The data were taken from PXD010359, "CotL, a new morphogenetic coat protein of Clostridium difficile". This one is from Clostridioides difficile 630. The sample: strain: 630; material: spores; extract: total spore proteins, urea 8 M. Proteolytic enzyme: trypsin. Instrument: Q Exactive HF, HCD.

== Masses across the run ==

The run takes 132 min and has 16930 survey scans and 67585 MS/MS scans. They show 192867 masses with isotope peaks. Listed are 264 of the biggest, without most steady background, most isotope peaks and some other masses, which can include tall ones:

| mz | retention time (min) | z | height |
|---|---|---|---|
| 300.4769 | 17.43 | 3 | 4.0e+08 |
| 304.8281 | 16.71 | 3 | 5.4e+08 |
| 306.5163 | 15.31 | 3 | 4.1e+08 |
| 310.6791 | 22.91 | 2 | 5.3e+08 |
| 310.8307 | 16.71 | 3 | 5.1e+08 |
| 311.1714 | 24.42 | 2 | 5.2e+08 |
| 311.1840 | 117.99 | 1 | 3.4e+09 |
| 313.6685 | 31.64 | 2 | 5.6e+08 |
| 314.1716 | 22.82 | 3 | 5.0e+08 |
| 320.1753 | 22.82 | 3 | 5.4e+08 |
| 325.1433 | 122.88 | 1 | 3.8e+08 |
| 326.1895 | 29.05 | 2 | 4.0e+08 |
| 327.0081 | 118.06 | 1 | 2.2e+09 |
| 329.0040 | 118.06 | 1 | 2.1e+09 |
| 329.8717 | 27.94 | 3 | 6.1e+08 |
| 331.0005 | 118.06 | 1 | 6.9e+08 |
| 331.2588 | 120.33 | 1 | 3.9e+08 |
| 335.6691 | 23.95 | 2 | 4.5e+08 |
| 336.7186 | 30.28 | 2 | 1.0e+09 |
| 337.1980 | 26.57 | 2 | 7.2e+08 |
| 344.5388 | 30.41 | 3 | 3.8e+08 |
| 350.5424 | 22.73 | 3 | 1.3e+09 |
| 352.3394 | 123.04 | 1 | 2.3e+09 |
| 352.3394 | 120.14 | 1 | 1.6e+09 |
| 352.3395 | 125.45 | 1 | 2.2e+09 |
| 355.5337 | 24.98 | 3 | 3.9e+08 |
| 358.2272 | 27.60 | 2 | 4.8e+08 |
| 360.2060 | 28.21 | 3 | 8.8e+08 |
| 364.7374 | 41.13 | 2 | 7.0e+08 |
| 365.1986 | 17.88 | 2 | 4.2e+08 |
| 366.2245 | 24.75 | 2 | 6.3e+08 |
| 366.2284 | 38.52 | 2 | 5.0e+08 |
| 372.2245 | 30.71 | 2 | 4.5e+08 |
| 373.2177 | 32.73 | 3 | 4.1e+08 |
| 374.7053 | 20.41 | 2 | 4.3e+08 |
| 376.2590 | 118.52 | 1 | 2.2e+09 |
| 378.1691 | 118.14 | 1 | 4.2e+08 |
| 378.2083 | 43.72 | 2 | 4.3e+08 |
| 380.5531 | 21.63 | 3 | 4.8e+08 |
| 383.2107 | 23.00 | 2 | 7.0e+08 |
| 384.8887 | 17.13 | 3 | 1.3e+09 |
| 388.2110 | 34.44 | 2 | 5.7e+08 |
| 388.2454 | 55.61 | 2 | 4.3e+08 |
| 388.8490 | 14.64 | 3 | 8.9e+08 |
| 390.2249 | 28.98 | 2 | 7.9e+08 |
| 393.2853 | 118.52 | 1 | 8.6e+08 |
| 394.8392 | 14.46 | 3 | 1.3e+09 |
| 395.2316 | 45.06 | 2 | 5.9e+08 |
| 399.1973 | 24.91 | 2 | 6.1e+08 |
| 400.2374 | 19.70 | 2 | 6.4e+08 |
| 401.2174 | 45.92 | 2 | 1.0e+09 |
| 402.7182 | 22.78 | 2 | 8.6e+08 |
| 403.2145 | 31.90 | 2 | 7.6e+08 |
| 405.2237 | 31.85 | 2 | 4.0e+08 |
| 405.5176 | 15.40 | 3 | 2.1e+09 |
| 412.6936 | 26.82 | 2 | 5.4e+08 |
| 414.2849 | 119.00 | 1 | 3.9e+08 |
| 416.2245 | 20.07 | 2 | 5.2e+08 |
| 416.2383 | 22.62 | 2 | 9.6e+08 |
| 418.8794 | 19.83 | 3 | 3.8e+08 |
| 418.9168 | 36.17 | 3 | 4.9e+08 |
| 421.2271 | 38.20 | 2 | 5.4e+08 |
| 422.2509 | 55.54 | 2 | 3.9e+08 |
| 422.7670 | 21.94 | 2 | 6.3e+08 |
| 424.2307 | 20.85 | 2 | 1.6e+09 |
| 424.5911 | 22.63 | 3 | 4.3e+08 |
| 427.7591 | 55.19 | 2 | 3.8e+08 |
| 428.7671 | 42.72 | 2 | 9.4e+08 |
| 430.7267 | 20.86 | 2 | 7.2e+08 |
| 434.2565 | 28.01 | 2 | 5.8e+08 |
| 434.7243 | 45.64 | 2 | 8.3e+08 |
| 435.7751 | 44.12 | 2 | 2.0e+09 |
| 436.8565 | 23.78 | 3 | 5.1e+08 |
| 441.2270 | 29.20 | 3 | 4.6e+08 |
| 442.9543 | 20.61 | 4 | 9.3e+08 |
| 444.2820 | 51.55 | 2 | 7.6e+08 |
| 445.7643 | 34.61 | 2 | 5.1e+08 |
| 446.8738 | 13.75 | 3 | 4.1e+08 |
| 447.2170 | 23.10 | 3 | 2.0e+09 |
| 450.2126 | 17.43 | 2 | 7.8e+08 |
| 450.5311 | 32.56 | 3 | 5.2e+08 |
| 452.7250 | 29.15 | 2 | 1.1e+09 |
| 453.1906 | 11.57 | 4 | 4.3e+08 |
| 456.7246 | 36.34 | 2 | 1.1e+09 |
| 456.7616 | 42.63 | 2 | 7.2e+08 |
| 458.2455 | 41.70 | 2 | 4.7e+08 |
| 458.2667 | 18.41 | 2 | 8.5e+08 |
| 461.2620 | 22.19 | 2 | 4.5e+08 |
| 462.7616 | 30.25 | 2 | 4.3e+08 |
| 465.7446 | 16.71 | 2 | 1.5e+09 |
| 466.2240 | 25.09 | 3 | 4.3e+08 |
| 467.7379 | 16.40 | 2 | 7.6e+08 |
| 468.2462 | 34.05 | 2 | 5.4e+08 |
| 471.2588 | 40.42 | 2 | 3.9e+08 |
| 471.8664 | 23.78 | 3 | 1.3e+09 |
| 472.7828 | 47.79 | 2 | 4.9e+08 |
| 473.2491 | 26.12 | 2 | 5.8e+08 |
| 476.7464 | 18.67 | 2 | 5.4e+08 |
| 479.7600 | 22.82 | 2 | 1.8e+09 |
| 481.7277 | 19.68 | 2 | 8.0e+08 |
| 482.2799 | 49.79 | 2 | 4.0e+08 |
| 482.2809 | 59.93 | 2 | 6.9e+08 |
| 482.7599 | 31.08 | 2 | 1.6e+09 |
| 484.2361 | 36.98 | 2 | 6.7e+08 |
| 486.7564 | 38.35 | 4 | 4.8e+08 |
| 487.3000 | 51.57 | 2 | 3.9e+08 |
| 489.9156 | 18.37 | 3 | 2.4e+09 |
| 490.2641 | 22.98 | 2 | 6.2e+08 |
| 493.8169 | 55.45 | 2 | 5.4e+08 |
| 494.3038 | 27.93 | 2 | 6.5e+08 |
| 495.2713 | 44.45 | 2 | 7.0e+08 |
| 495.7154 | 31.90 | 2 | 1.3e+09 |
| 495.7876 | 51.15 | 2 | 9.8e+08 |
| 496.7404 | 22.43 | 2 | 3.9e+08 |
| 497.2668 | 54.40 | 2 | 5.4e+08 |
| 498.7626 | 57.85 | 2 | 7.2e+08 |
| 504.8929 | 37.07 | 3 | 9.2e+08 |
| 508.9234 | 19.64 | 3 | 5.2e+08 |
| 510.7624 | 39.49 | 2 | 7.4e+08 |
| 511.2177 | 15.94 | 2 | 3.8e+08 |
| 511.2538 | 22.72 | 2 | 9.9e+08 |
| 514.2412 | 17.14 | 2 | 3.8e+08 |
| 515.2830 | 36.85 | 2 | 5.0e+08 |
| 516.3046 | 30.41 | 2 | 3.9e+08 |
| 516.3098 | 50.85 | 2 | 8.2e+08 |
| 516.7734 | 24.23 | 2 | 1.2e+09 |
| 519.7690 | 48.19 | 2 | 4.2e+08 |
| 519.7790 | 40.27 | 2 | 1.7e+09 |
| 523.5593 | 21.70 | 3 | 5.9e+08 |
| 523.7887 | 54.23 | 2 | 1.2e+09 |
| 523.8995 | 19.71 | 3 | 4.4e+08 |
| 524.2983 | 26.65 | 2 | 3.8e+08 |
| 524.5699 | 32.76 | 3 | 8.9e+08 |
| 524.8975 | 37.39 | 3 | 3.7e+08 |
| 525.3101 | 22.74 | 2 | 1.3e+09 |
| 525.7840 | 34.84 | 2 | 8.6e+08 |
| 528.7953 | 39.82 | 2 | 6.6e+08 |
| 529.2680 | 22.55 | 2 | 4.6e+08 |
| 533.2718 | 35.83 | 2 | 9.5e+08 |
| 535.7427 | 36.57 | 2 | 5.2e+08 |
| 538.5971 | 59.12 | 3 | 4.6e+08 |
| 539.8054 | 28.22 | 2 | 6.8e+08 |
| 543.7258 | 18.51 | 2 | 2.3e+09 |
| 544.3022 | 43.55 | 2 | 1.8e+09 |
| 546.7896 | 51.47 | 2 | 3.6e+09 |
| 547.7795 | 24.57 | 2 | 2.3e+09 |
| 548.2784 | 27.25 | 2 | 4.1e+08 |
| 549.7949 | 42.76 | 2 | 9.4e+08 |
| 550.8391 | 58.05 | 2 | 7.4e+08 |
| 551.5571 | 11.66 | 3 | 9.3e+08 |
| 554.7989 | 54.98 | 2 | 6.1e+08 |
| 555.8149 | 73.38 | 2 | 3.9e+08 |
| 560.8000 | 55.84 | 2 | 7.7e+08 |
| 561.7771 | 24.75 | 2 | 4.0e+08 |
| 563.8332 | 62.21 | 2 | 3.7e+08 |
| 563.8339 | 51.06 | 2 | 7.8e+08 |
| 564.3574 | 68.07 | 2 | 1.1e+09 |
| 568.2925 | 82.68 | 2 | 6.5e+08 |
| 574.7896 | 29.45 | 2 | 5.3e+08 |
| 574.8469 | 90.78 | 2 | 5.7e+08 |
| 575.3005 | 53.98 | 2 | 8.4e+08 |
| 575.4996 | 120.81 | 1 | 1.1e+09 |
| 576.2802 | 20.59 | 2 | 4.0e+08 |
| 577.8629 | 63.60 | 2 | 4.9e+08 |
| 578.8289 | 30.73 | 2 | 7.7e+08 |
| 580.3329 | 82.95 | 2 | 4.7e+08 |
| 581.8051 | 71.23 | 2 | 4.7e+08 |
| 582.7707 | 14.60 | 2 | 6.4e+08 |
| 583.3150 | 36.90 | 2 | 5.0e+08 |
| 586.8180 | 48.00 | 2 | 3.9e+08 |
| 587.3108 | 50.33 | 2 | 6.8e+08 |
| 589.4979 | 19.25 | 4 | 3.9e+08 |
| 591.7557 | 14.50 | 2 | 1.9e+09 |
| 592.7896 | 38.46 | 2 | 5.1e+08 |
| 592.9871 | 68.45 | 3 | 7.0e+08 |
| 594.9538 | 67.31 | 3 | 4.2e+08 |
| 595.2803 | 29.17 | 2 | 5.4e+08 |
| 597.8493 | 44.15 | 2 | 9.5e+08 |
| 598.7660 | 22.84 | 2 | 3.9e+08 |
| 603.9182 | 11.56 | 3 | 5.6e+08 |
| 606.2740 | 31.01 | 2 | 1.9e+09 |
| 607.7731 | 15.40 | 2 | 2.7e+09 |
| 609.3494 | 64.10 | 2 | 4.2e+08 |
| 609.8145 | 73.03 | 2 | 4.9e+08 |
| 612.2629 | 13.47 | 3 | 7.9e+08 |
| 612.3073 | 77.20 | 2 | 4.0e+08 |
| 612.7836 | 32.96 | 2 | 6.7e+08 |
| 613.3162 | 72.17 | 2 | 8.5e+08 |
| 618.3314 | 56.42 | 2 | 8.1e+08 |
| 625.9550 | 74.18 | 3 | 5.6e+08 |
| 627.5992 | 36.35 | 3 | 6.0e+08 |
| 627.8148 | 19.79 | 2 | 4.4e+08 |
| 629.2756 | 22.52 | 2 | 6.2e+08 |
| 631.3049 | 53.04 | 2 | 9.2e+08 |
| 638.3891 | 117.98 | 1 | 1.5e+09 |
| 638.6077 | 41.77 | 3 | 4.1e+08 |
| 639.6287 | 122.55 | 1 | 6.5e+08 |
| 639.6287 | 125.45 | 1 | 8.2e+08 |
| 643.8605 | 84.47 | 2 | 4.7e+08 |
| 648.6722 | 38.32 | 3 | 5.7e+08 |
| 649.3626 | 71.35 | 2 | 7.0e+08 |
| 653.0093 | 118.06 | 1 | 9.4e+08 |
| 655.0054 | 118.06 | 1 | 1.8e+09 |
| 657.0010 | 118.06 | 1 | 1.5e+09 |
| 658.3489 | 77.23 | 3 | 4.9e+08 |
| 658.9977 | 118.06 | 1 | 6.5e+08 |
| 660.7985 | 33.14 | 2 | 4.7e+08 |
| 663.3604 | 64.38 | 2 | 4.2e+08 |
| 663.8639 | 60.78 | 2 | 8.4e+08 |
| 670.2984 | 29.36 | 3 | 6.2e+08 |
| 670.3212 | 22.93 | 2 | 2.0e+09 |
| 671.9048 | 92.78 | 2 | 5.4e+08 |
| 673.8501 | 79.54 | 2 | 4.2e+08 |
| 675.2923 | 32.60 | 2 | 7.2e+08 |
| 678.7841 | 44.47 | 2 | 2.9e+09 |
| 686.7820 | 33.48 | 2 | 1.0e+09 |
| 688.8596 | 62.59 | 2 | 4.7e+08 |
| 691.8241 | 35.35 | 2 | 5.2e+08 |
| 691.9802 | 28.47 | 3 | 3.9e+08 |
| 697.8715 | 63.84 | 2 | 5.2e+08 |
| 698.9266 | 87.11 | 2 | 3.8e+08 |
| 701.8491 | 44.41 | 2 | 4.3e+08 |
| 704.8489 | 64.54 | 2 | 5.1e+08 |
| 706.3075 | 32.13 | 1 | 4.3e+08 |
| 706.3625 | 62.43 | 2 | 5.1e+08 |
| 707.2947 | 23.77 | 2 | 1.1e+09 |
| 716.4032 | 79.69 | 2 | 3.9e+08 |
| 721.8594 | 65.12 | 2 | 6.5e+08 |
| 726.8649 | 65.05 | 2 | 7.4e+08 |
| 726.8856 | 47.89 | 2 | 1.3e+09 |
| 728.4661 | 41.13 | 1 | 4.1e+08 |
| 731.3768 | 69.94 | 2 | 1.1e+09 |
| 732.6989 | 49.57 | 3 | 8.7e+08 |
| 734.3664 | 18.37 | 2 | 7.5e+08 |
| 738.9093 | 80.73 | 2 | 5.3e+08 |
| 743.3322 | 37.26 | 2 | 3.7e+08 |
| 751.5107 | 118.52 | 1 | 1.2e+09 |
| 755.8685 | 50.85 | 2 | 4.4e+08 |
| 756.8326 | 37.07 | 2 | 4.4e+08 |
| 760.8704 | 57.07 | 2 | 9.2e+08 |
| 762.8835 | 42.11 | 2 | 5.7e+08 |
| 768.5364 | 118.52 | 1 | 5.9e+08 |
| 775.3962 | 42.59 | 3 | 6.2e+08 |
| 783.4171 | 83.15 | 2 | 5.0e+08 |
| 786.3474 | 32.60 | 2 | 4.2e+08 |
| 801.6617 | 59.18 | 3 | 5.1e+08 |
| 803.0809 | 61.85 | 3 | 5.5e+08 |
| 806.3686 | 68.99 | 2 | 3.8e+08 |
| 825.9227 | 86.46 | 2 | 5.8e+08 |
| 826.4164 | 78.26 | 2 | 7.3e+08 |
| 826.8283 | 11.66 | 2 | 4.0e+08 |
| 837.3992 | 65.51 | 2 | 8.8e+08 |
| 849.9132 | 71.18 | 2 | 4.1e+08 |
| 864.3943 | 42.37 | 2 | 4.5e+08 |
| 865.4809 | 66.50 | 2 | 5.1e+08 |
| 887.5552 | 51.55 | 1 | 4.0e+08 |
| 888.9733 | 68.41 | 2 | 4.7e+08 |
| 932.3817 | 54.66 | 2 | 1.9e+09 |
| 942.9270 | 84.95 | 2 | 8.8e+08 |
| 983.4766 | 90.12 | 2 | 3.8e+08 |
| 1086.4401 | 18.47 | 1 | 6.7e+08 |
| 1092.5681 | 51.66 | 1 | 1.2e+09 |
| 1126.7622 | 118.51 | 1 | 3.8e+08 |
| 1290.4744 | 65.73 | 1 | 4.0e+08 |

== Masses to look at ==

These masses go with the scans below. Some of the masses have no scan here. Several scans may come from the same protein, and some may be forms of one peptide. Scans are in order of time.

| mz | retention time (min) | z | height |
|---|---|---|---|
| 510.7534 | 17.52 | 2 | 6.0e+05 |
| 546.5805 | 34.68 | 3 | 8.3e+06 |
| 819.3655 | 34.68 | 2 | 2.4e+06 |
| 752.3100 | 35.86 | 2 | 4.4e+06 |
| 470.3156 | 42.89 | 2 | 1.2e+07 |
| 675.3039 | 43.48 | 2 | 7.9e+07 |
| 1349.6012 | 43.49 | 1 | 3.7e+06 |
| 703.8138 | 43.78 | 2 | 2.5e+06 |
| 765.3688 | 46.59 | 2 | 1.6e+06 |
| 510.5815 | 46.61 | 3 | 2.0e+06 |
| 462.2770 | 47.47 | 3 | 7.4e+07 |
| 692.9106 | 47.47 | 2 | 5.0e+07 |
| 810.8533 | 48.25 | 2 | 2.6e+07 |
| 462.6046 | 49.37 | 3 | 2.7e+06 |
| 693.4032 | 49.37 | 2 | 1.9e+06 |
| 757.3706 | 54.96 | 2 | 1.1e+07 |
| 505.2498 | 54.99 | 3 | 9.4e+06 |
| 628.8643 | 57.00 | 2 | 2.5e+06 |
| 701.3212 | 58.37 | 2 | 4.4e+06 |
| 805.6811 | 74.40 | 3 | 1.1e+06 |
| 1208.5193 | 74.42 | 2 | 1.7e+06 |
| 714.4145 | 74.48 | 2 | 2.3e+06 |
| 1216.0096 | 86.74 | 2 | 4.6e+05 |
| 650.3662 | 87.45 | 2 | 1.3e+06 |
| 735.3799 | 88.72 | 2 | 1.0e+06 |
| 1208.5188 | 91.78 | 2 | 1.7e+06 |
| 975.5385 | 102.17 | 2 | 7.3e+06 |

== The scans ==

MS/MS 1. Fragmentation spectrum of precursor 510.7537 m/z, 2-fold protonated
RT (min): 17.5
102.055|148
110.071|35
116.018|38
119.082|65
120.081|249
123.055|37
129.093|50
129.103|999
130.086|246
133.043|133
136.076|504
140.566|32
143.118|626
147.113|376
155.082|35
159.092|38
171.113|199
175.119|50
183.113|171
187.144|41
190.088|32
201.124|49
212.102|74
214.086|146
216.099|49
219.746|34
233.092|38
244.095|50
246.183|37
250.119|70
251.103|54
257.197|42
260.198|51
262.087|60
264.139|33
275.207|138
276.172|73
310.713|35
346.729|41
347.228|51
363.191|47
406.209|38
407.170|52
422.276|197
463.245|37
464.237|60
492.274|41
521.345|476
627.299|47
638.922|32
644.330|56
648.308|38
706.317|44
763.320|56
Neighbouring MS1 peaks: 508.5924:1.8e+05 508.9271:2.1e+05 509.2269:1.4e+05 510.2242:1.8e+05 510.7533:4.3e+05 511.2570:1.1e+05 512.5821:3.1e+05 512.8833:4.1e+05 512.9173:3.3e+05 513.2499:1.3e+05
Putative peptide: no peptide assigned

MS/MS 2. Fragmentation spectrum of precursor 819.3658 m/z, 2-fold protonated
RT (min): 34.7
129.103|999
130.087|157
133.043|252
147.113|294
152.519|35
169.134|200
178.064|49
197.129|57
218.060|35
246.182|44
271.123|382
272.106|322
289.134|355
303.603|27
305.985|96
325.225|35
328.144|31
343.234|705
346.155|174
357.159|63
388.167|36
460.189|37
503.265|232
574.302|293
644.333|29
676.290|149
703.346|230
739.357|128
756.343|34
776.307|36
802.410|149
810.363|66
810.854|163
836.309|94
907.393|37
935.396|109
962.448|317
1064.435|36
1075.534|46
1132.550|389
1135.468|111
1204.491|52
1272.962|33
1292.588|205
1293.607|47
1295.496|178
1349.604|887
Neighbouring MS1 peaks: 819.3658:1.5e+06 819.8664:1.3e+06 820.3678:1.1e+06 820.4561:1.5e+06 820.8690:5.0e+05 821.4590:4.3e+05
Putative peptide: C[+57.0215]KGC[+57.0215]GLC[+57.0215]VEAC[+57.0215]PVK
Confidence: 99%
What each peak is: y1-18 129.10, y12 1349.60, y3 343.23, y10 1132.55, b2-18 271.12, b2 289.13, b2-17 272.11, y8 962.45, y1 147.11, y5 574.30, a1 133.04, y4 503.27, y6 703.35, y11 1292.59, internal PV-28 169.13, b11 1295.50, b3 346.16, precursor-17^2 810.85, y1-17 130.09, b6 676.29, y7 802.41, y13^2 739.36, b10 1135.47, b8 935.40, precursor-18^2 810.36, internal C[+57.0215]PV 357.16, internal PV 197.13, y9 1075.53, y2 246.18, internal C[+57.0215]VEA 460.19, a8 907.39, internal GC[+57.0215]GL 388.17, b9 1064.44, internal GC[+57.0215] 218.06, y3-18 325.23, b3-18 328.14

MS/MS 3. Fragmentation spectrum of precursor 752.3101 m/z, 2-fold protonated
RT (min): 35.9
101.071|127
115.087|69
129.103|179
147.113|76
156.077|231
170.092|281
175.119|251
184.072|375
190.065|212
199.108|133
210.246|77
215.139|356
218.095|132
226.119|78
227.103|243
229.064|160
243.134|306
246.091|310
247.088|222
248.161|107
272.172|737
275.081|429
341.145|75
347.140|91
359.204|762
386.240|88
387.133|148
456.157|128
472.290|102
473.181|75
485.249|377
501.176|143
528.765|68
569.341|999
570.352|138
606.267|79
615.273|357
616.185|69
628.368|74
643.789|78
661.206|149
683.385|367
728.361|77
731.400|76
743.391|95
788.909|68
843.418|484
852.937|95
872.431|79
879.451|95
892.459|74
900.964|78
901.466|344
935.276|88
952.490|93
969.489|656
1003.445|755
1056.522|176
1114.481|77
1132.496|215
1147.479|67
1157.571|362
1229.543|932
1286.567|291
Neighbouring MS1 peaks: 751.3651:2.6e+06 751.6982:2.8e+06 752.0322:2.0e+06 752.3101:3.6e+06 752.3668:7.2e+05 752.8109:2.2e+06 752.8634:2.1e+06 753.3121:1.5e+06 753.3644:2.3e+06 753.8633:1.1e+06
Putative peptide: no reliable match

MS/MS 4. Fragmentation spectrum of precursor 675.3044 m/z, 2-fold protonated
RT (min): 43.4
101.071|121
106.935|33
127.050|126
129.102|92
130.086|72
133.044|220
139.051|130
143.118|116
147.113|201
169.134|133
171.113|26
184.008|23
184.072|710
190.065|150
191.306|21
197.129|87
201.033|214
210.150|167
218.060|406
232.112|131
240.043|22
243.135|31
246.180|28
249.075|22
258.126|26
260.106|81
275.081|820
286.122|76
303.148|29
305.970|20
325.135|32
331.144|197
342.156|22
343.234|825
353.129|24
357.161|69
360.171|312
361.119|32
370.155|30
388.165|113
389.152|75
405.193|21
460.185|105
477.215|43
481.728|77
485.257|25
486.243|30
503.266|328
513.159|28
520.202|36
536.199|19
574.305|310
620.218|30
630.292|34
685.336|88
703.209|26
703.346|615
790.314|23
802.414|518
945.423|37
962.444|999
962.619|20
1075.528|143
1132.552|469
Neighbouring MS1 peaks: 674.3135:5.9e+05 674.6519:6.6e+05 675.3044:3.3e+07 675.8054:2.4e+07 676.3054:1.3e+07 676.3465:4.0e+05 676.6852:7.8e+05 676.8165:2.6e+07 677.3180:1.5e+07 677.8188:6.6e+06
Against scan 2, this peptide measures about 288.12 Da lighter. The peaks in common include that scan's y3, y4, y5, y6, y7, y8, y9 and y10. Moved by the same mass: that scan's b6 to 388.17 (b4 here).
Putative peptide: GC[+57.0215]GLC[+57.0215]VEAC[+57.0215]PVK
Confidence: 99%
What each peak is: y8 962.44, y3 343.23, b3 275.08, y6 703.35, y7 802.41, y10 1132.55, b2 218.06, y4 503.27, a4 360.17, y5 574.31, imm(C(cam)) 133.04, y1 147.11, internal C[+57.0215]GL 331.14, a2 190.07, y9 1075.53, internal PV-28 169.13, internal C[+57.0215]V-28 232.11, internal GL-28 143.12, b4 388.17, internal C[+57.0215]VEA 460.19, y1-18 129.10, y6-18 685.34, internal PV 197.13, internal C[+57.0215]V 260.11, y8^2 481.73, internal C[+57.0215]VE 389.15, y1-17 130.09, internal C[+57.0215]PV 357.16, y8-17 945.42, internal EAC[+57.0215] 361.12, y4-17 486.24, b4-18 370.16, y2 246.18, internal GL 171.11, y4-18 485.26

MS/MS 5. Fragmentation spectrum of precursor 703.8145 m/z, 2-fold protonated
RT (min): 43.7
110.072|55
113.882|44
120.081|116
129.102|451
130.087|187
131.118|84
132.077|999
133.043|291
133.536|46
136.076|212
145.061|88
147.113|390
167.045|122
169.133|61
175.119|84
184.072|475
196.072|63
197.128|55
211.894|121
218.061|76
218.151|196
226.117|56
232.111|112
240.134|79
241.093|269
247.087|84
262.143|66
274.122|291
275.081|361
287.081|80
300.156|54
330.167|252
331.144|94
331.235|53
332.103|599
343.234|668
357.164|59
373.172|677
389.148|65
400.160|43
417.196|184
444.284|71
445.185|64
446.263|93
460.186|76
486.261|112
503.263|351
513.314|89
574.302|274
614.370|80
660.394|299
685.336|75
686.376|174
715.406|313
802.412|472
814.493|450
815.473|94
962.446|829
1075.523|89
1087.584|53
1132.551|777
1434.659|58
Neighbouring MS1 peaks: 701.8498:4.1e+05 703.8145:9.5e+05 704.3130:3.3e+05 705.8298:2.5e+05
Against scan 4, the neutral mass is about 57.02 Da heavier. Shared peaks include scan 4's y1, y3, y4, y5, y7, y8, y9 and y10. Shifted by that mass: that scan's b2 to 275.08, b3 to 332.10, b4 to 445.19.
Putative peptide: [+57.0215]-GC[+57.0215]GLC[+57.0215]VEAC[+57.0215]PVK
Confidence: 85%
What each peak is: y8 962.45, y10 1132.55, y3 343.23, b3 332.10, y7 802.41, y1-18 129.10, y1 147.11, b2 275.08, y4 503.26, imm(C(cam)) 133.04, y5 574.30, y1-17 130.09, internal C[+57.0215]GL 331.14, y9 1075.52, a2 247.09, internal C[+57.0215]VEA 460.19, y6-18 685.34, internal C[+57.0215]VE 389.15, b4 445.19, internal VEA 300.16

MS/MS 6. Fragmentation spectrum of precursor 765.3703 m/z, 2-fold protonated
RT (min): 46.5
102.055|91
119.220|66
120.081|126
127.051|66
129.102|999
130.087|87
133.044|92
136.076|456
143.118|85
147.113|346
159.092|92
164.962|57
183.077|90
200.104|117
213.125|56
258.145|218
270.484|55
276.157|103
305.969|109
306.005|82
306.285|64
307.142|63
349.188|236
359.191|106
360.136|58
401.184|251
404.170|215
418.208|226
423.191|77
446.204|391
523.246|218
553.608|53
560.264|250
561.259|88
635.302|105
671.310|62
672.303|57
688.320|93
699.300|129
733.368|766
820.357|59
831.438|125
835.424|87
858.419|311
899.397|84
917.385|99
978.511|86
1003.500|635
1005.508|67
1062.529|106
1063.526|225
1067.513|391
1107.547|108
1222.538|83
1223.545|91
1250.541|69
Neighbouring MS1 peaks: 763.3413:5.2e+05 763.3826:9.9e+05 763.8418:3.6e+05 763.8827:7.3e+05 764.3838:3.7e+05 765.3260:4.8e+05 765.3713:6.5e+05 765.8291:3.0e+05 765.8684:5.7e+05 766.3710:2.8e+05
Putative peptide: KGYNPATVFEM[+15.9949]EK
Confidence: 99%
What each peak is: y1-18 129.10, precursor-64^2 733.37, imm(Y) 136.08, b4-17 446.20, y9 1067.51, y1 147.11, b3 349.19, y2-18 258.15, y5 699.30, imm(F) 120.08, b8 831.44, b10 1107.55, y3-64 359.19, y5-64 635.30, y2 276.16, imm(E) 102.06, y1-17 130.09, y7-64 835.42, b9 978.51, y3 423.19

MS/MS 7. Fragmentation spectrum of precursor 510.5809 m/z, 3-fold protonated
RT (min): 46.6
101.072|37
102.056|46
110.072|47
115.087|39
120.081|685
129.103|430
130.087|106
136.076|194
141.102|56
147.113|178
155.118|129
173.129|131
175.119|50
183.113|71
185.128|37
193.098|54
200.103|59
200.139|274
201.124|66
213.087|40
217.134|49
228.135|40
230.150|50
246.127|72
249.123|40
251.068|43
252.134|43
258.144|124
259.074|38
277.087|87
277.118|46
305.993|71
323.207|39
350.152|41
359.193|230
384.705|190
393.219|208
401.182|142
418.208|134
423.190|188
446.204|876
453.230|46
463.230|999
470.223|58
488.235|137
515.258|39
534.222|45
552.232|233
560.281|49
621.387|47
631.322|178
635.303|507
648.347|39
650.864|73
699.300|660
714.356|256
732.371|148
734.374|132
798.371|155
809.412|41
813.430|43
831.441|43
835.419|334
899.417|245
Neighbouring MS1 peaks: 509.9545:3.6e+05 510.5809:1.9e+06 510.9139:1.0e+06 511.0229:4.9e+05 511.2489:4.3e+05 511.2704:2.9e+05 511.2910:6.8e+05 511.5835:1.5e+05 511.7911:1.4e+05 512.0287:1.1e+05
Same neutral mass as scan 6, at another charge and at about the same time. The peaks in common include scan 6's b8, y1, y3 and y5.
Putative peptide: KGYNPATVFEM[+15.9949]EK
Confidence: 99%
What each peak is: b4 463.23, b4-17 446.20, imm(F) 120.08, y5 699.30, y5-64 635.30, y1-18 129.10, y7-64 835.42, b7-18 714.36, y7 899.42, y4 552.23, y3-64 359.19, imm(Y) 136.08, y3 423.19, y1 147.11, b6 631.32, y6 798.37, b7 732.37, y4-64 488.24, y6-64 734.37, internal TV-28 173.13, y2-18 258.14, y1-17 130.09, internal EM[+15.9949] 277.09, internal TV-18 183.11, internal TV 201.12, b5 560.28, imm(E) 102.06, internal FE 277.12, y4-18 534.22, b8-18 813.43, b8 831.44, y5^2 350.15, internal FE-28 249.12, internal EM[+15.9949]-18 259.07

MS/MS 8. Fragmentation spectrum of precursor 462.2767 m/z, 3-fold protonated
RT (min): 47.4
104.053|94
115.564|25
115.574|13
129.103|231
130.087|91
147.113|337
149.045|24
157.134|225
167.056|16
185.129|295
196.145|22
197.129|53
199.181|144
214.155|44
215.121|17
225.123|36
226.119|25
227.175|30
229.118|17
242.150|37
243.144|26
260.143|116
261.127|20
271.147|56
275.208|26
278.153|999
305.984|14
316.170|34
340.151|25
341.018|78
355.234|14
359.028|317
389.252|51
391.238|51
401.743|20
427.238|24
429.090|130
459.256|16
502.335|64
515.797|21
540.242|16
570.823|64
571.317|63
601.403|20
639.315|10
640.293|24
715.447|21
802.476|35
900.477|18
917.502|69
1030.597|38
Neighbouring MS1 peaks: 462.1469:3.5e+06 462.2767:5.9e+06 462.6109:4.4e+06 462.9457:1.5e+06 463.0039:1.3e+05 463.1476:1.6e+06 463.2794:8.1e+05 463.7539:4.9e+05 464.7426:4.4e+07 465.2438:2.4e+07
Putative peptide: IIQLDSNVINKK
Confidence: 99%
What each peak is: y1 147.11, y1-18 129.10, a2 199.18, y1-17 130.09, y8 917.50, y10-18^2 570.82, y4 502.34, y10-17^2 571.32, y3 389.25, y9 1030.60, y7 802.48, b2 227.18, y2 275.21, y9^2 515.80, y6 715.45, y7^2 401.74, y5 601.40, y8-17 900.48, y8^2 459.26, b3 355.23

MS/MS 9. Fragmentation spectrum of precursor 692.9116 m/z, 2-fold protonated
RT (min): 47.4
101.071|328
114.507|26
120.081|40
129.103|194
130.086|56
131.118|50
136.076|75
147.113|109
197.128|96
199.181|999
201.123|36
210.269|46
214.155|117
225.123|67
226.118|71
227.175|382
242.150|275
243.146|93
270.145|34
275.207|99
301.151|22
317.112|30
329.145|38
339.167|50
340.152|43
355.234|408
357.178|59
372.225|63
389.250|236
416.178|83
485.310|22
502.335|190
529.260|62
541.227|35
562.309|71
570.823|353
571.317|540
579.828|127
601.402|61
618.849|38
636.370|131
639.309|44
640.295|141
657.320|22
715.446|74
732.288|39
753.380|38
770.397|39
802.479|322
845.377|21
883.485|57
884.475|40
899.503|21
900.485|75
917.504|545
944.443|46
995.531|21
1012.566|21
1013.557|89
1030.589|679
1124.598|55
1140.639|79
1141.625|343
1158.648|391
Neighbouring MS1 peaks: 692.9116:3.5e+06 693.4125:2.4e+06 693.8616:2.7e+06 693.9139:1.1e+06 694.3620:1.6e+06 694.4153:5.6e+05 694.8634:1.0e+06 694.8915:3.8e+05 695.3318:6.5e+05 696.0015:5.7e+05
The same neutral mass as scan 8, in a different charge state and at about the same time. Recurring here: that scan's y2, y3, y4, y5, y6, y7, y8 and y9.
Putative peptide: IIQLDSNVINKK
Confidence: 99%
What each peak is: a2 199.18, y9 1030.59, y8 917.50, y10-17^2 571.32, b3 355.23, y10 1158.65, b2 227.18, y10-18^2 570.82, y10-17 1141.63, imm(Q) 101.07, y7 802.48, internal IQ 242.15, y3 389.25, y1-18 129.10, y4 502.34, y11^2 636.37, y10^2 579.83, internal IQ-28 214.16, y1 147.11, y2 275.21, internal NK 243.15, y9-17 1013.56, internal DSNV 416.18, y10-18 1140.64, y8-17 900.49, y6 715.45, y3-17 372.23, y5 601.40, internal QLD 357.18, b8 883.49, y1-17 130.09, internal DSN 317.11, internal SNV 301.15, y4-17 485.31

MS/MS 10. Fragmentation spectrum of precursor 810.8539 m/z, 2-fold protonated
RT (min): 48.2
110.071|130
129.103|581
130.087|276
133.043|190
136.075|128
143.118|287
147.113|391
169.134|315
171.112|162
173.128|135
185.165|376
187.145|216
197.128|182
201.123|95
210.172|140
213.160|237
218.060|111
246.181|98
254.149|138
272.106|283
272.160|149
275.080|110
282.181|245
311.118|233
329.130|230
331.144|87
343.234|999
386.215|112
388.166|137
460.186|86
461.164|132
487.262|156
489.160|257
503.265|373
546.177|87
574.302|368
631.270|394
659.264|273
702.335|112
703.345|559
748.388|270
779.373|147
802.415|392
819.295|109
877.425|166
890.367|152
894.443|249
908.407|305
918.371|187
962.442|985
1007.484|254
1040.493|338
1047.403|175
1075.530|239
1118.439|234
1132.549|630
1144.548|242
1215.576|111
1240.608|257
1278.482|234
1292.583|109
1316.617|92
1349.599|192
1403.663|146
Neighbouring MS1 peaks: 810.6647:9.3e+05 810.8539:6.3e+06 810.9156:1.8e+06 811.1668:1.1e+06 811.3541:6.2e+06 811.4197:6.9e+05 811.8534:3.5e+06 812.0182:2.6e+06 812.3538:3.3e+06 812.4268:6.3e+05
Compared with scan 2, this peptide measures about 17.02 Da lighter. Recurring here: scan 2's y5, y6, y7, y8, y9, y10, y11 and y12. Shifted by that mass: that scan's b2 to 272.11, b3 to 329.13, b6 to 659.26, b8 to 918.37, b9 to 1047.40.
Putative peptide: C[+39.9949]KGC[+57.0215]GLC[+57.0215]VEAC[+57.0215]PVK
Confidence: 75%
What each peak is: y3 343.23, y8 962.44, y10 1132.55, y1-18 129.10, y6 703.35, a6 631.27, y7 802.42, y1 147.11, y4 503.27, y5 574.30, internal PV-28 169.13, internal GL-28 143.12, b2 272.11, y1-17 130.09, b6 659.26, b4 489.16, y9 1075.53, b10 1118.44, b11 1278.48, b3-18 311.12, b3 329.13, y12 1349.60, imm(C(cam)) 133.04, b8 918.37, internal PV 197.13, b9 1047.40, internal GL 171.11, a8 890.37, internal GC[+57.0215]GL 388.17, a4 461.16, internal GC[+57.0215] 218.06, internal GC[+57.0215]G 275.08, y11 1292.58, b7 819.30, y2 246.18, internal C[+57.0215]GL 331.14, b5 546.18, internal C[+57.0215]VEA 460.19

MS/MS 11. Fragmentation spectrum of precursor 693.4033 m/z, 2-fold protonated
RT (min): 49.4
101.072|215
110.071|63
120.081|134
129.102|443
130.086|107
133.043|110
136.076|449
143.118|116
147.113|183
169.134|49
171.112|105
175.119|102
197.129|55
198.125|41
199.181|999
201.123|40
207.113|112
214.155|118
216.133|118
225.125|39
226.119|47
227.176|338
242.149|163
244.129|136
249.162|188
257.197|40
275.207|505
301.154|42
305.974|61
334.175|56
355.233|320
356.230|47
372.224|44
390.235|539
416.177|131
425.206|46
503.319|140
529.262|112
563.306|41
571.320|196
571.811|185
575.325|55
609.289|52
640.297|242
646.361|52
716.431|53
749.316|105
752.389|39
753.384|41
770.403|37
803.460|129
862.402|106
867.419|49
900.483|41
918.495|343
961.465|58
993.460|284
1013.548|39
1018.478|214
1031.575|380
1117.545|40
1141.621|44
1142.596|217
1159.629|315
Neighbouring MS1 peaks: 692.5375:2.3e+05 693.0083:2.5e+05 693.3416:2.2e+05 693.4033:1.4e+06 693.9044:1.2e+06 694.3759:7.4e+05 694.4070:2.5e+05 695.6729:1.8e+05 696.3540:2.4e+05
Compared with scan 9, the neutral mass is about 0.98 Da heavier. The peaks in common include that scan's b2, b3, y1 and y2. Shifted by that mass: scan 9's y3 to 390.24, y4 to 503.32, y6 to 716.43, y7 to 803.46, y8 to 918.50.
Putative peptide: IIQLDSNVIN[+0.9840]KK
Confidence: 99%
What each peak is: a2 199.18, y3 390.24, y2 275.21, y1-18 129.10, y9 1031.58, y8 918.50, b2 227.18, b3 355.23, y10 1159.63, y10-17 1142.60, imm(Q) 101.07, y10-18^2 571.32, y10-17^2 571.81, y1 147.11, internal IQ 242.15, y4 503.32, internal N[+0.9840]K 244.13, internal DSNV 416.18, y7 803.46, internal N[+0.9840]K-28 216.13, internal IQ-28 214.16, y1-17 130.09, y6 716.43, y10-18 1141.62, y3-18 372.22, y8-18 900.48, y2-18 257.20

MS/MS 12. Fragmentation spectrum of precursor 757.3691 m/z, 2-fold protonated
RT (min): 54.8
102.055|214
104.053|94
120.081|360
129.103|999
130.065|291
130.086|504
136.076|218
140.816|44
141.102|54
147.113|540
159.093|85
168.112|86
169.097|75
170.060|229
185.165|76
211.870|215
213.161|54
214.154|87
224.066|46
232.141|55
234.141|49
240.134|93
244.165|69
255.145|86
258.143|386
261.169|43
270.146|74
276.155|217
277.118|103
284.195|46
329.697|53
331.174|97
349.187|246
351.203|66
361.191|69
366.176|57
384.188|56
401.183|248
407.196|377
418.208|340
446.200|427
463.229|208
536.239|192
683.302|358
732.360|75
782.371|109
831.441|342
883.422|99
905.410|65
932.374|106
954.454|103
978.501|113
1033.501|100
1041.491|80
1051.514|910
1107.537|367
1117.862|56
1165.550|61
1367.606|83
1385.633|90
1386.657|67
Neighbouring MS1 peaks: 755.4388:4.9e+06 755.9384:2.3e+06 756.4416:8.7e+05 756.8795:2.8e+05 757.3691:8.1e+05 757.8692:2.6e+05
Relative to scan 7, this peptide measures about 16.00 Da lighter. Recurring here: that scan's b4, b7, b8 and y1. Moved by the same mass: that scan's y3 to 407.20, y4 to 536.24, y5 to 683.30, y6 to 782.37, y7 to 883.42.
Putative peptide: KGYNPATVFEMEK
Confidence: 99%
What each peak is: y1-18 129.10, y9 1051.51, y1 147.11, y1-17 130.09, b4-17 446.20, y2-18 258.14, y3 407.20, b10 1107.54, imm(F) 120.08, y5 683.30, b8 831.44, b3 349.19, imm(Y) 136.08, y2 276.16, imm(E) 102.06, b4 463.23, y4 536.24, b9 978.50, y6 782.37, y8 954.45, internal FE 277.12, y9-18 1033.50, y7 883.42, b3-18 331.17, imm(M) 104.05, y12 1385.63, b2-18 168.11, b12 1367.61, b7 732.36, b2-17 169.10, internal PAT 270.15, y10 1165.55, internal NPAT 384.19

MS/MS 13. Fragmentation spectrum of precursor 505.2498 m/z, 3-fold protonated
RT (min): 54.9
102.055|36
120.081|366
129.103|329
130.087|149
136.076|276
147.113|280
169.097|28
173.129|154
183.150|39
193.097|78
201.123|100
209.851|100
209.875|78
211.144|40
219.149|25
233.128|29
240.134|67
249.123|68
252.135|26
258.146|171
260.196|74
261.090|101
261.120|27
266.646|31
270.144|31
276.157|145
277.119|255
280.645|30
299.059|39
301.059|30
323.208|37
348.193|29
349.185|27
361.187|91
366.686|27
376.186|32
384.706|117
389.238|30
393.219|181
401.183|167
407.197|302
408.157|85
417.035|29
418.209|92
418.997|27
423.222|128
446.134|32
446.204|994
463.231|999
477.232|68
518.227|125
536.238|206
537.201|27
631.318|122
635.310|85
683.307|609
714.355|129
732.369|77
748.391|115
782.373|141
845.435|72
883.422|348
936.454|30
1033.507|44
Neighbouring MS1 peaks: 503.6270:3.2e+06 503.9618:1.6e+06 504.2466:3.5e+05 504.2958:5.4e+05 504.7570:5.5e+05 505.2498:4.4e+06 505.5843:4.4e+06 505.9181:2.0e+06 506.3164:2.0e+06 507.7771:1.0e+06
Same neutral mass as scan 12, at another charge and at about the same time. Shared peaks include scan 12's b7, y1, y2, y3, y4, y5, y6 and y7.
Putative peptide: KGYNPATVFEMEK
Confidence: 99%
What each peak is: b4 463.23, b4-17 446.20, y5 683.31, imm(F) 120.08, y7 883.42, y1-18 129.10, y3 407.20, y1 147.11, imm(Y) 136.08, internal FE 277.12, y4 536.24, y2-18 258.15, internal TV-28 173.13, y1-17 130.09, y2 276.16, y6 782.37, b7-18 714.36, y4-18 518.23, b6 631.32, internal EM 261.09, internal TV 201.12, internal FEM 408.16, b7 732.37, internal FE-28 249.12, internal TVFE 477.23, y9-18 1033.51, imm(E) 102.06, internal VFE 376.19, internal PAT 270.14, y8-18 936.45, b5^2 280.65, internal TVF 348.19, b2-17 169.10, b7^2 366.69, b3 349.19, internal FEME 537.20, internal PAT-18 252.14

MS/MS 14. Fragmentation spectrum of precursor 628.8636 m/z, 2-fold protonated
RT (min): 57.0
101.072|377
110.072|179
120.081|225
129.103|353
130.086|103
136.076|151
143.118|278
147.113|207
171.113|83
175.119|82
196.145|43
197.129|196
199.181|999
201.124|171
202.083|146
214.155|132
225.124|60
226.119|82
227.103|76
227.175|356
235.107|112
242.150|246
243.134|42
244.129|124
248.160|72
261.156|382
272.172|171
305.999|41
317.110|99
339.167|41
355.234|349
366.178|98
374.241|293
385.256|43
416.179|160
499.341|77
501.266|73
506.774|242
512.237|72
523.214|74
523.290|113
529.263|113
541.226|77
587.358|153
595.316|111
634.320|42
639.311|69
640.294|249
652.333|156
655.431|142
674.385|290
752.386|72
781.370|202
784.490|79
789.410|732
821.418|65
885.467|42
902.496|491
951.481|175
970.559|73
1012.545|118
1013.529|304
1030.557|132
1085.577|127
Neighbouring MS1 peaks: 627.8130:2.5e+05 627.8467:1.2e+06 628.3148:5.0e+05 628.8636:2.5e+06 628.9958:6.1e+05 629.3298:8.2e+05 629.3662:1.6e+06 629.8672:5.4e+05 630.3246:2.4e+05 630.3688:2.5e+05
Relative to scan 8, this peptide measures about 128.10 Da lighter. Recurring here: scan 8's b2, b3 and y1. Shifted by that mass: scan 8's y3 to 261.16 (y2 here), y4 to 374.24 (y3 here), y6 to 587.36 (y5 here), y7 to 674.39 (y6 here), y8 to 789.41 (y7 here).
Putative peptide: IIQLDSNVINK
Confidence: 99%
What each peak is: a2 199.18, y7 789.41, y8 902.50, y2 261.16, imm(Q) 101.07, b2 227.18, y1-18 129.10, b3 355.23, y9-17 1013.53, y3 374.24, y6 674.39, internal IQ 242.15, y9-18^2 506.77, y1 147.11, internal DSNV 416.18, y5 587.36, internal SN 202.08, internal IQ-28 214.16, y9 1030.56, y2-17 244.13, y9-18 1012.55, y1-17 130.09, internal DSN 317.11, y8-17 885.47

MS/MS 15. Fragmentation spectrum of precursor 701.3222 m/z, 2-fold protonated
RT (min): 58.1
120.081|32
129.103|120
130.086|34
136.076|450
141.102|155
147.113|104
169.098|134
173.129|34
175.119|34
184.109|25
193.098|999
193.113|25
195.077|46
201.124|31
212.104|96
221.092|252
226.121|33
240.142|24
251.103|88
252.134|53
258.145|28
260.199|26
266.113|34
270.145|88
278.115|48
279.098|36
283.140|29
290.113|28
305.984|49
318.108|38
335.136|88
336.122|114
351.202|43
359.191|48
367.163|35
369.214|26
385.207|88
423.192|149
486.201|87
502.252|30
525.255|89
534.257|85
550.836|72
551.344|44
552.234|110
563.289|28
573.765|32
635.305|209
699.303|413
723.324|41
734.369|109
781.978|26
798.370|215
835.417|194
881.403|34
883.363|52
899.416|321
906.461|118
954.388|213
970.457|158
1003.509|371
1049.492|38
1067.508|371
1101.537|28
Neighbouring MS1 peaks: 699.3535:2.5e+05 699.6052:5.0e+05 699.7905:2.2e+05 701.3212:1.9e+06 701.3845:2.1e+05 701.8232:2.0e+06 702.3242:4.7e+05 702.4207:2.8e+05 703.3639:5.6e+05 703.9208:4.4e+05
Compared with scan 7, this peptide measures about 128.09 Da lighter. The peaks in common include scan 7's y1, y3, y4, y5, y6 and y7. Shifted by that mass: scan 7's b4 to 335.14 (b3 here).
Putative peptide: GYNPATVFEM[+15.9949]EK
Confidence: 99%
What each peak is: a2 193.10, imm(Y) 136.08, y5 699.30, y9-64 1003.51, y9 1067.51, y7 899.42, b2 221.09, y6 798.37, y5-64 635.31, y7-64 835.42, y8 970.46, internal PA-28 141.10, y3 423.19, internal PA 169.10, y1-18 129.10, y8-64 906.46, y4 552.23, y6-64 734.37, y1 147.11, internal NP 212.10, y9-18^2 525.26, b3 335.14, internal PAT 270.15, b5-17 486.20, y9^2 534.26, internal PAT-18 252.13, internal YN 278.12, y3-64 359.19, y9-18 1049.49, b3-17 318.11, y7-18 881.40, y1-17 130.09, internal TV-28 173.13, imm(F) 120.08, internal TV 201.12, internal NPA 283.14, y2-18 258.15, internal PATV 369.21, internal NP-28 184.11

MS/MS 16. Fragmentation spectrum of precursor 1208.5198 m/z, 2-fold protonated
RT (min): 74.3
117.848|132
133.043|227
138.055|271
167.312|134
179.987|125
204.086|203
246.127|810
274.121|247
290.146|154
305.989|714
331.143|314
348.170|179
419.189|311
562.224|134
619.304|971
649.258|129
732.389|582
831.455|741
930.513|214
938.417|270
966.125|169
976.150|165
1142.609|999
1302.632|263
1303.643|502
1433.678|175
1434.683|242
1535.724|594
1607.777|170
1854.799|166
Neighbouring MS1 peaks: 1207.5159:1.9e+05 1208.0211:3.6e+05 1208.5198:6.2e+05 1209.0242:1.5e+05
Putative peptide: C[+57.0215]IGC[+57.0215]ASC[+57.0215]ATMC[+57.0215]PDVVITVERD isolated at M+2
Confidence: 99%
What each peak is: y10 1142.61, y5 619.30, a2 246.13, y7 831.46, y6 732.39, y11 M+1 1303.64, b3 331.14, y3 419.19, y11 1302.63, b2 274.12, y12 M+1 1434.68, a1 133.04, y12 1433.68, y2 290.15

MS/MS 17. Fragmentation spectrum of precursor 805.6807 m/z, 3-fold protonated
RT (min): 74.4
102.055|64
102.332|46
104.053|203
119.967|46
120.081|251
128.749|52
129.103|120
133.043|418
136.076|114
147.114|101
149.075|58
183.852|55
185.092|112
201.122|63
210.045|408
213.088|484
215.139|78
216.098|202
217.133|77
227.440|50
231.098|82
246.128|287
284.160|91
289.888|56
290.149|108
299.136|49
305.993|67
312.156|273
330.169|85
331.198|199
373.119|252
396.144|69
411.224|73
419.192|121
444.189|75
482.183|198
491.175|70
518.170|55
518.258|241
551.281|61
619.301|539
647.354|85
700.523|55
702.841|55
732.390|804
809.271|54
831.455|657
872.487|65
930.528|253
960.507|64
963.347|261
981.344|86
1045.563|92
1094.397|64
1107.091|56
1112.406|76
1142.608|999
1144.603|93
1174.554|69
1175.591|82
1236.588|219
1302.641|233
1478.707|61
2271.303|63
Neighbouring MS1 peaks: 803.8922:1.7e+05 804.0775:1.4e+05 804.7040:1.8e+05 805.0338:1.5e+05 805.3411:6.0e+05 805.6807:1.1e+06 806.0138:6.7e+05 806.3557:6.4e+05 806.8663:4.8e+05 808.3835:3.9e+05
Putative peptide: C[+57.0215]IGC[+57.0215]ASC[+57.0215]ATMC[+57.0215]PDVVITVERD isolated at M+1
Confidence: 99%
What each peak is: y10 1142.61, y6 732.39, y7 831.46, y5 619.30, internal PD 213.09, a1 133.04, a2 246.13, internal PDV 312.16, b9-18 963.35, y8 930.53, internal C[+57.0215]PD 373.12, y4 518.26, y11 1302.64, imm(M) 104.05, y3 419.19, internal PD-28 185.09, y2 290.15, y9 1045.56, b9 981.34, internal TVE 330.17, internal IT 215.14, b10 1112.41, internal PDVV 411.22, b4 491.18, imm(E) 102.06, b10-18 1094.40, internal TV 201.12, b7 809.27

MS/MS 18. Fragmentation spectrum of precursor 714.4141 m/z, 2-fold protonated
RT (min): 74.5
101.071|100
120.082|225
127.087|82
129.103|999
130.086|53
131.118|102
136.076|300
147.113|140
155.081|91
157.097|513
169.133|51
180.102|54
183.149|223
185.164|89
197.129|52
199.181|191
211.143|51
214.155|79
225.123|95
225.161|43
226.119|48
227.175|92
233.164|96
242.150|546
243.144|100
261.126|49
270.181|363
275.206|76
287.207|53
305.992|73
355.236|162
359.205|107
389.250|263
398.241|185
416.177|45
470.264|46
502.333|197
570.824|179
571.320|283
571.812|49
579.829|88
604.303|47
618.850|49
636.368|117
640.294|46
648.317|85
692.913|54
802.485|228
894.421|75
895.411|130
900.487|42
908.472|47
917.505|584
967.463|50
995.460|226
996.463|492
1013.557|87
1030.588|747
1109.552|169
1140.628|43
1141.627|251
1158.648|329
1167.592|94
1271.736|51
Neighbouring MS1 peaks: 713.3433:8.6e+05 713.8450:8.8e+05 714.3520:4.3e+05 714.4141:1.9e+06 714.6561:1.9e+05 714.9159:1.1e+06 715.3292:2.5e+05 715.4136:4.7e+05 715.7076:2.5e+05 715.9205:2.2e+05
Against scan 9, the neutral mass is about 43.00 Da heavier. Recurring here: scan 9's y3, y4, y7, y8, y9, y10, y10^2 and y11^2. Moved by the same mass: that scan's b2 to 270.18, b3 to 398.24.
Putative peptide: [+43.0058]-IIQLDSNVINKK
Confidence: 85%
What each peak is: a1 129.10, y9 1030.59, y8 917.51, internal IQ 242.15, b1 157.10, b2 270.18, y10 1158.65, y10-17^2 571.32, y3 389.25, y10-17 1141.63, y7 802.49, y4 502.33, b3 398.24, y10-18^2 570.82, internal IQL 355.24, y1 147.11, y11^2 636.37, imm(Q) 101.07, internal NK 243.14, y10^2 579.83, y9-17 1013.56, internal IQ-28 214.16, y2 275.21, y1-17 130.09, y11 1271.74, internal IQLD 470.26, internal DSNV 416.18, y10-18 1140.63, y8-17 900.49

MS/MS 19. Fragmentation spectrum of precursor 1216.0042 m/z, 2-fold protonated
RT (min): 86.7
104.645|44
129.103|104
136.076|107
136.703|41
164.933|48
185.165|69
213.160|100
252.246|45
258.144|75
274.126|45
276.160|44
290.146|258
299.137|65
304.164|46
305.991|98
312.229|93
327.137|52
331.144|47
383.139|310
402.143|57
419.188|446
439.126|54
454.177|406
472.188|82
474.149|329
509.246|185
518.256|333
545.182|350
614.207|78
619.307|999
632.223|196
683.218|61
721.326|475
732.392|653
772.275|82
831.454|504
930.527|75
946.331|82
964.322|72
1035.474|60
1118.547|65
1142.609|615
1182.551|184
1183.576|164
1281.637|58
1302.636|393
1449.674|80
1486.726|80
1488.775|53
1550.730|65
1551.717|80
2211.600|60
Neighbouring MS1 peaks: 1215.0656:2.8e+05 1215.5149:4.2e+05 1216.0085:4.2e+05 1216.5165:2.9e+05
Putative peptide: C[+57.0215]IGC[+57.0215]ASC[+57.0215]ATM[+15.9949]C[+57.0215]PDVVITVERD isolated at M+1
Confidence: 90%
What each peak is: y5 619.31, y6 732.39, y10 1142.61, y7 831.45, y3 419.19, y11 1302.64, y4 518.26, y2 290.15, internal VI 213.16, internal VVI 312.23, internal C[+57.0215]PDV 472.19, y13-64 1486.73, y12 1449.67, y8 930.53, internal VI-28 185.17, y13 1550.73, b3 331.14, b2 274.13

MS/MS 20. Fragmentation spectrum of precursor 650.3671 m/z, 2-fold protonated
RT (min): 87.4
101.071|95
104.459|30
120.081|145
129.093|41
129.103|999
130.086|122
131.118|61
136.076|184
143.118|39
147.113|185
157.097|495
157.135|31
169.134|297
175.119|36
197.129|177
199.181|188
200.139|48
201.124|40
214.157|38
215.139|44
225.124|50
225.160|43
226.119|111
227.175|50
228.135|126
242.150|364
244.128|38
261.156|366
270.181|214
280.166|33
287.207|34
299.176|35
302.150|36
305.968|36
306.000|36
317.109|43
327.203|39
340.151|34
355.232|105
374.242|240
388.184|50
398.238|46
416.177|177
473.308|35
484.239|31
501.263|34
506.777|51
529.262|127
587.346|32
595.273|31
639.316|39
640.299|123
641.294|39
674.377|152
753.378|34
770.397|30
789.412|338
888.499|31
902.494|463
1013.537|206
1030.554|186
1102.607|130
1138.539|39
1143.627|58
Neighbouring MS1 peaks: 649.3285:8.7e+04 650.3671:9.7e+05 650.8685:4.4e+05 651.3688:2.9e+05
Against scan 14, this peptide measures about 43.01 Da heavier. The peaks in common include scan 14's y1, y2, y3, y5, y6, y7, y8 and y9. Shifted by that mass: scan 14's b2 to 270.18, b3 to 398.24.
Putative peptide: [+43.0058]-IIQLDSNVINK
Confidence: 90%
What each peak is: a1 129.10, b1 157.10, y8 902.49, y2 261.16, internal IQ 242.15, y7 789.41, y3 374.24, b2 270.18, y9-17 1013.54, y9 1030.55, y1 147.11, internal DSNV 416.18, y6 674.38, internal IN 228.14, y1-17 130.09, internal IQL 355.23, imm(Q) 101.07, y10 1143.63, y9-18^2 506.78, internal IN-28 200.14, b3 398.24, internal DSN 317.11, internal NVI 327.20, internal IQ-28 214.16, y2-17 244.13, y4 473.31, y5 587.35

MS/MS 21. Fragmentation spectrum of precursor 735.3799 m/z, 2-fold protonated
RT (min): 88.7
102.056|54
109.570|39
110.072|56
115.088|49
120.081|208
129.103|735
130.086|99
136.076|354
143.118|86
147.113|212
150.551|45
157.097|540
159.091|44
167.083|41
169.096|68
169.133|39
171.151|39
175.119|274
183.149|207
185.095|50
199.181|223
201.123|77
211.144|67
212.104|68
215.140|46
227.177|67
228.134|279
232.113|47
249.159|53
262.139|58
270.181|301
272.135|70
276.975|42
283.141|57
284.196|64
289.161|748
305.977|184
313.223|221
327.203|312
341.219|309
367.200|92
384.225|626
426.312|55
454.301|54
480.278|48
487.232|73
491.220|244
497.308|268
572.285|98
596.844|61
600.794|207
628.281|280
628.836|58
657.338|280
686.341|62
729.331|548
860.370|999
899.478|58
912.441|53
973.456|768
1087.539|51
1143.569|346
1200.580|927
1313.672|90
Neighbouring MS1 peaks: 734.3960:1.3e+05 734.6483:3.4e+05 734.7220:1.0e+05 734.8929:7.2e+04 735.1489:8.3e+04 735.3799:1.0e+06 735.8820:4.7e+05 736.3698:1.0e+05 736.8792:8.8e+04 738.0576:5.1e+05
Putative peptide: no reliable match

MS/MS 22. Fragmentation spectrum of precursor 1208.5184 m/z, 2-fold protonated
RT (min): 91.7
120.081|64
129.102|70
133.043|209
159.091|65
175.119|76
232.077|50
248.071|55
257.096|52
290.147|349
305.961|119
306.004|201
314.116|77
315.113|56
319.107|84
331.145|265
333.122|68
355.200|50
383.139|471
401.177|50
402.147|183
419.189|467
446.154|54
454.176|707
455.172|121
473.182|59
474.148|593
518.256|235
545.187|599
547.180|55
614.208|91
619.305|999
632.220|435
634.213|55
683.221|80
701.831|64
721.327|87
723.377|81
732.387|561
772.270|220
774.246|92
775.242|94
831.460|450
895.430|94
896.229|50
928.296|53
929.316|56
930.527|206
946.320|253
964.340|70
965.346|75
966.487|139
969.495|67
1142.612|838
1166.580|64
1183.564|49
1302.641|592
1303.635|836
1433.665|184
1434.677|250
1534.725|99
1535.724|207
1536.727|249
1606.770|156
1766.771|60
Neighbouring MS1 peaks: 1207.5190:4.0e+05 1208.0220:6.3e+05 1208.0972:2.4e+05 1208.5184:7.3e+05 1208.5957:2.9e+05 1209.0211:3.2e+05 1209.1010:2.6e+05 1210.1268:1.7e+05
Putative peptide: C[+57.0215]IGC[+57.0215]ASC[+57.0215]ATMC[+57.0215]PDVVITVERD isolated at M+2
Confidence: 99%
What each peak is: y5 619.31, y10 1142.61, y11 M+1 1303.64, y11 1302.64, y6 732.39, y3 419.19, y7 831.46, y2 290.15, b3 331.15, y12 M+1 1434.68, y13 M+2 1536.73, y4 518.26, a1 133.04, y13 M+1 1535.72, y8 930.53, y12 1433.67, y13 1534.73, internal C[+57.0215]AS 319.11, internal C[+57.0215]AT 333.12, internal C[+57.0215]AT-18 315.11, internal SC[+57.0215] 248.07, y3-18 401.18, internal C[+57.0215]A 232.08

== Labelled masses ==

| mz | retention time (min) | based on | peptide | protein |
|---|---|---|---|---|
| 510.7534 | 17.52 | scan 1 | unknown | - |
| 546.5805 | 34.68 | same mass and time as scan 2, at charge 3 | C[+57.0215]KGC[+57.0215]GLC[+57.0215]VEAC[+57.0215]PVK | 4Fe-4S ferredoxin, iron-sulfur binding domain protein, delta subunit (Q18CK1) |
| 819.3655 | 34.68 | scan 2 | C[+57.0215]KGC[+57.0215]GLC[+57.0215]VEAC[+57.0215]PVK | 4Fe-4S ferredoxin, iron-sulfur binding domain protein, delta subunit (Q18CK1) |
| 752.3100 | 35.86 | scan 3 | unknown | - |
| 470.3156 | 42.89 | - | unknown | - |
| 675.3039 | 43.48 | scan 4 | GC[+57.0215]GLC[+57.0215]VEAC[+57.0215]PVK | 4Fe-4S ferredoxin, iron-sulfur binding domain protein, delta subunit (Q18CK1) |
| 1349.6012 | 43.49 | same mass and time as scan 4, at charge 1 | GC[+57.0215]GLC[+57.0215]VEAC[+57.0215]PVK | 4Fe-4S ferredoxin, iron-sulfur binding domain protein, delta subunit (Q18CK1) |
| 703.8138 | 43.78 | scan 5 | [+57.0215]-GC[+57.0215]GLC[+57.0215]VEAC[+57.0215]PVK | 4Fe-4S ferredoxin, iron-sulfur binding domain protein, delta subunit (Q18CK1) |
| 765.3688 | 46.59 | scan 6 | KGYNPATVFEM[+15.9949]EK | 4Fe-4S ferredoxin, iron-sulfur binding domain protein, delta subunit (Q18CK1) |
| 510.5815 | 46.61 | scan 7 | KGYNPATVFEM[+15.9949]EK | 4Fe-4S ferredoxin, iron-sulfur binding domain protein, delta subunit (Q18CK1) |
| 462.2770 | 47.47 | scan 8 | IIQLDSNVINKK | 4Fe-4S ferredoxin, iron-sulfur binding domain protein, delta subunit (Q18CK1) |
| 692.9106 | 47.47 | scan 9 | IIQLDSNVINKK | 4Fe-4S ferredoxin, iron-sulfur binding domain protein, delta subunit (Q18CK1) |
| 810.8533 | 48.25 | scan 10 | C[+39.9949]KGC[+57.0215]GLC[+57.0215]VEAC[+57.0215]PVK (uncertain) | 4Fe-4S ferredoxin, iron-sulfur binding domain protein, delta subunit (Q18CK1), if the peptide is right |
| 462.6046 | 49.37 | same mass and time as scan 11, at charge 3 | IIQLDSNVIN[+0.9840]KK | 4Fe-4S ferredoxin, iron-sulfur binding domain protein, delta subunit (Q18CK1) |
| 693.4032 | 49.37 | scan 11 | IIQLDSNVIN[+0.9840]KK | 4Fe-4S ferredoxin, iron-sulfur binding domain protein, delta subunit (Q18CK1) |
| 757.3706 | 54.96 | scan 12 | KGYNPATVFEMEK | 4Fe-4S ferredoxin, iron-sulfur binding domain protein, delta subunit (Q18CK1) |
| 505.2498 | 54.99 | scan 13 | KGYNPATVFEMEK | 4Fe-4S ferredoxin, iron-sulfur binding domain protein, delta subunit (Q18CK1) |
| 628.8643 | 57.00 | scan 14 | IIQLDSNVINK | 4Fe-4S ferredoxin, iron-sulfur binding domain protein, delta subunit (Q18CK1) |
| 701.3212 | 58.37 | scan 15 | GYNPATVFEM[+15.9949]EK | 4Fe-4S ferredoxin, iron-sulfur binding domain protein, delta subunit (Q18CK1) |
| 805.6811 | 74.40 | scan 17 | C[+57.0215]IGC[+57.0215]ASC[+57.0215]ATMC[+57.0215]PDVVITVERD isolated at M+1 | 4Fe-4S ferredoxin, iron-sulfur binding domain protein, delta subunit (Q18CK1) |
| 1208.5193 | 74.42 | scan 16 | C[+57.0215]IGC[+57.0215]ASC[+57.0215]ATMC[+57.0215]PDVVITVERD isolated at M+2 | 4Fe-4S ferredoxin, iron-sulfur binding domain protein, delta subunit (Q18CK1) |
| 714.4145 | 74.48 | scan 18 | [+43.0058]-IIQLDSNVINKK | 4Fe-4S ferredoxin, iron-sulfur binding domain protein, delta subunit (Q18CK1) |
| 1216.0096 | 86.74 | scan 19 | C[+57.0215]IGC[+57.0215]ASC[+57.0215]ATM[+15.9949]C[+57.0215]PDVVITVERD isolated at M+1 | 4Fe-4S ferredoxin, iron-sulfur binding domain protein, delta subunit (Q18CK1) |
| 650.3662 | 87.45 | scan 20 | [+43.0058]-IIQLDSNVINK | 4Fe-4S ferredoxin, iron-sulfur binding domain protein, delta subunit (Q18CK1) |
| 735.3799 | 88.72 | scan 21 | unknown | - |
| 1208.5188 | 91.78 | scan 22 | C[+57.0215]IGC[+57.0215]ASC[+57.0215]ATMC[+57.0215]PDVVITVERD isolated at M+2 | 4Fe-4S ferredoxin, iron-sulfur binding domain protein, delta subunit (Q18CK1) |
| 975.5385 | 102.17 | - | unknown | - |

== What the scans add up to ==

- Scans 2, 4, 5, 6, 7, 8, 9, 11, 12, 13, 14, 15, 16, 17, 18, 19, 20 and 22: 7 peptides of 4Fe-4S ferredoxin, iron-sulfur binding domain protein, delta subunit (CD630_01150, Q18CK1). These scans cover residues 13-71 of its 71 residues. Scan 10 may belong here too.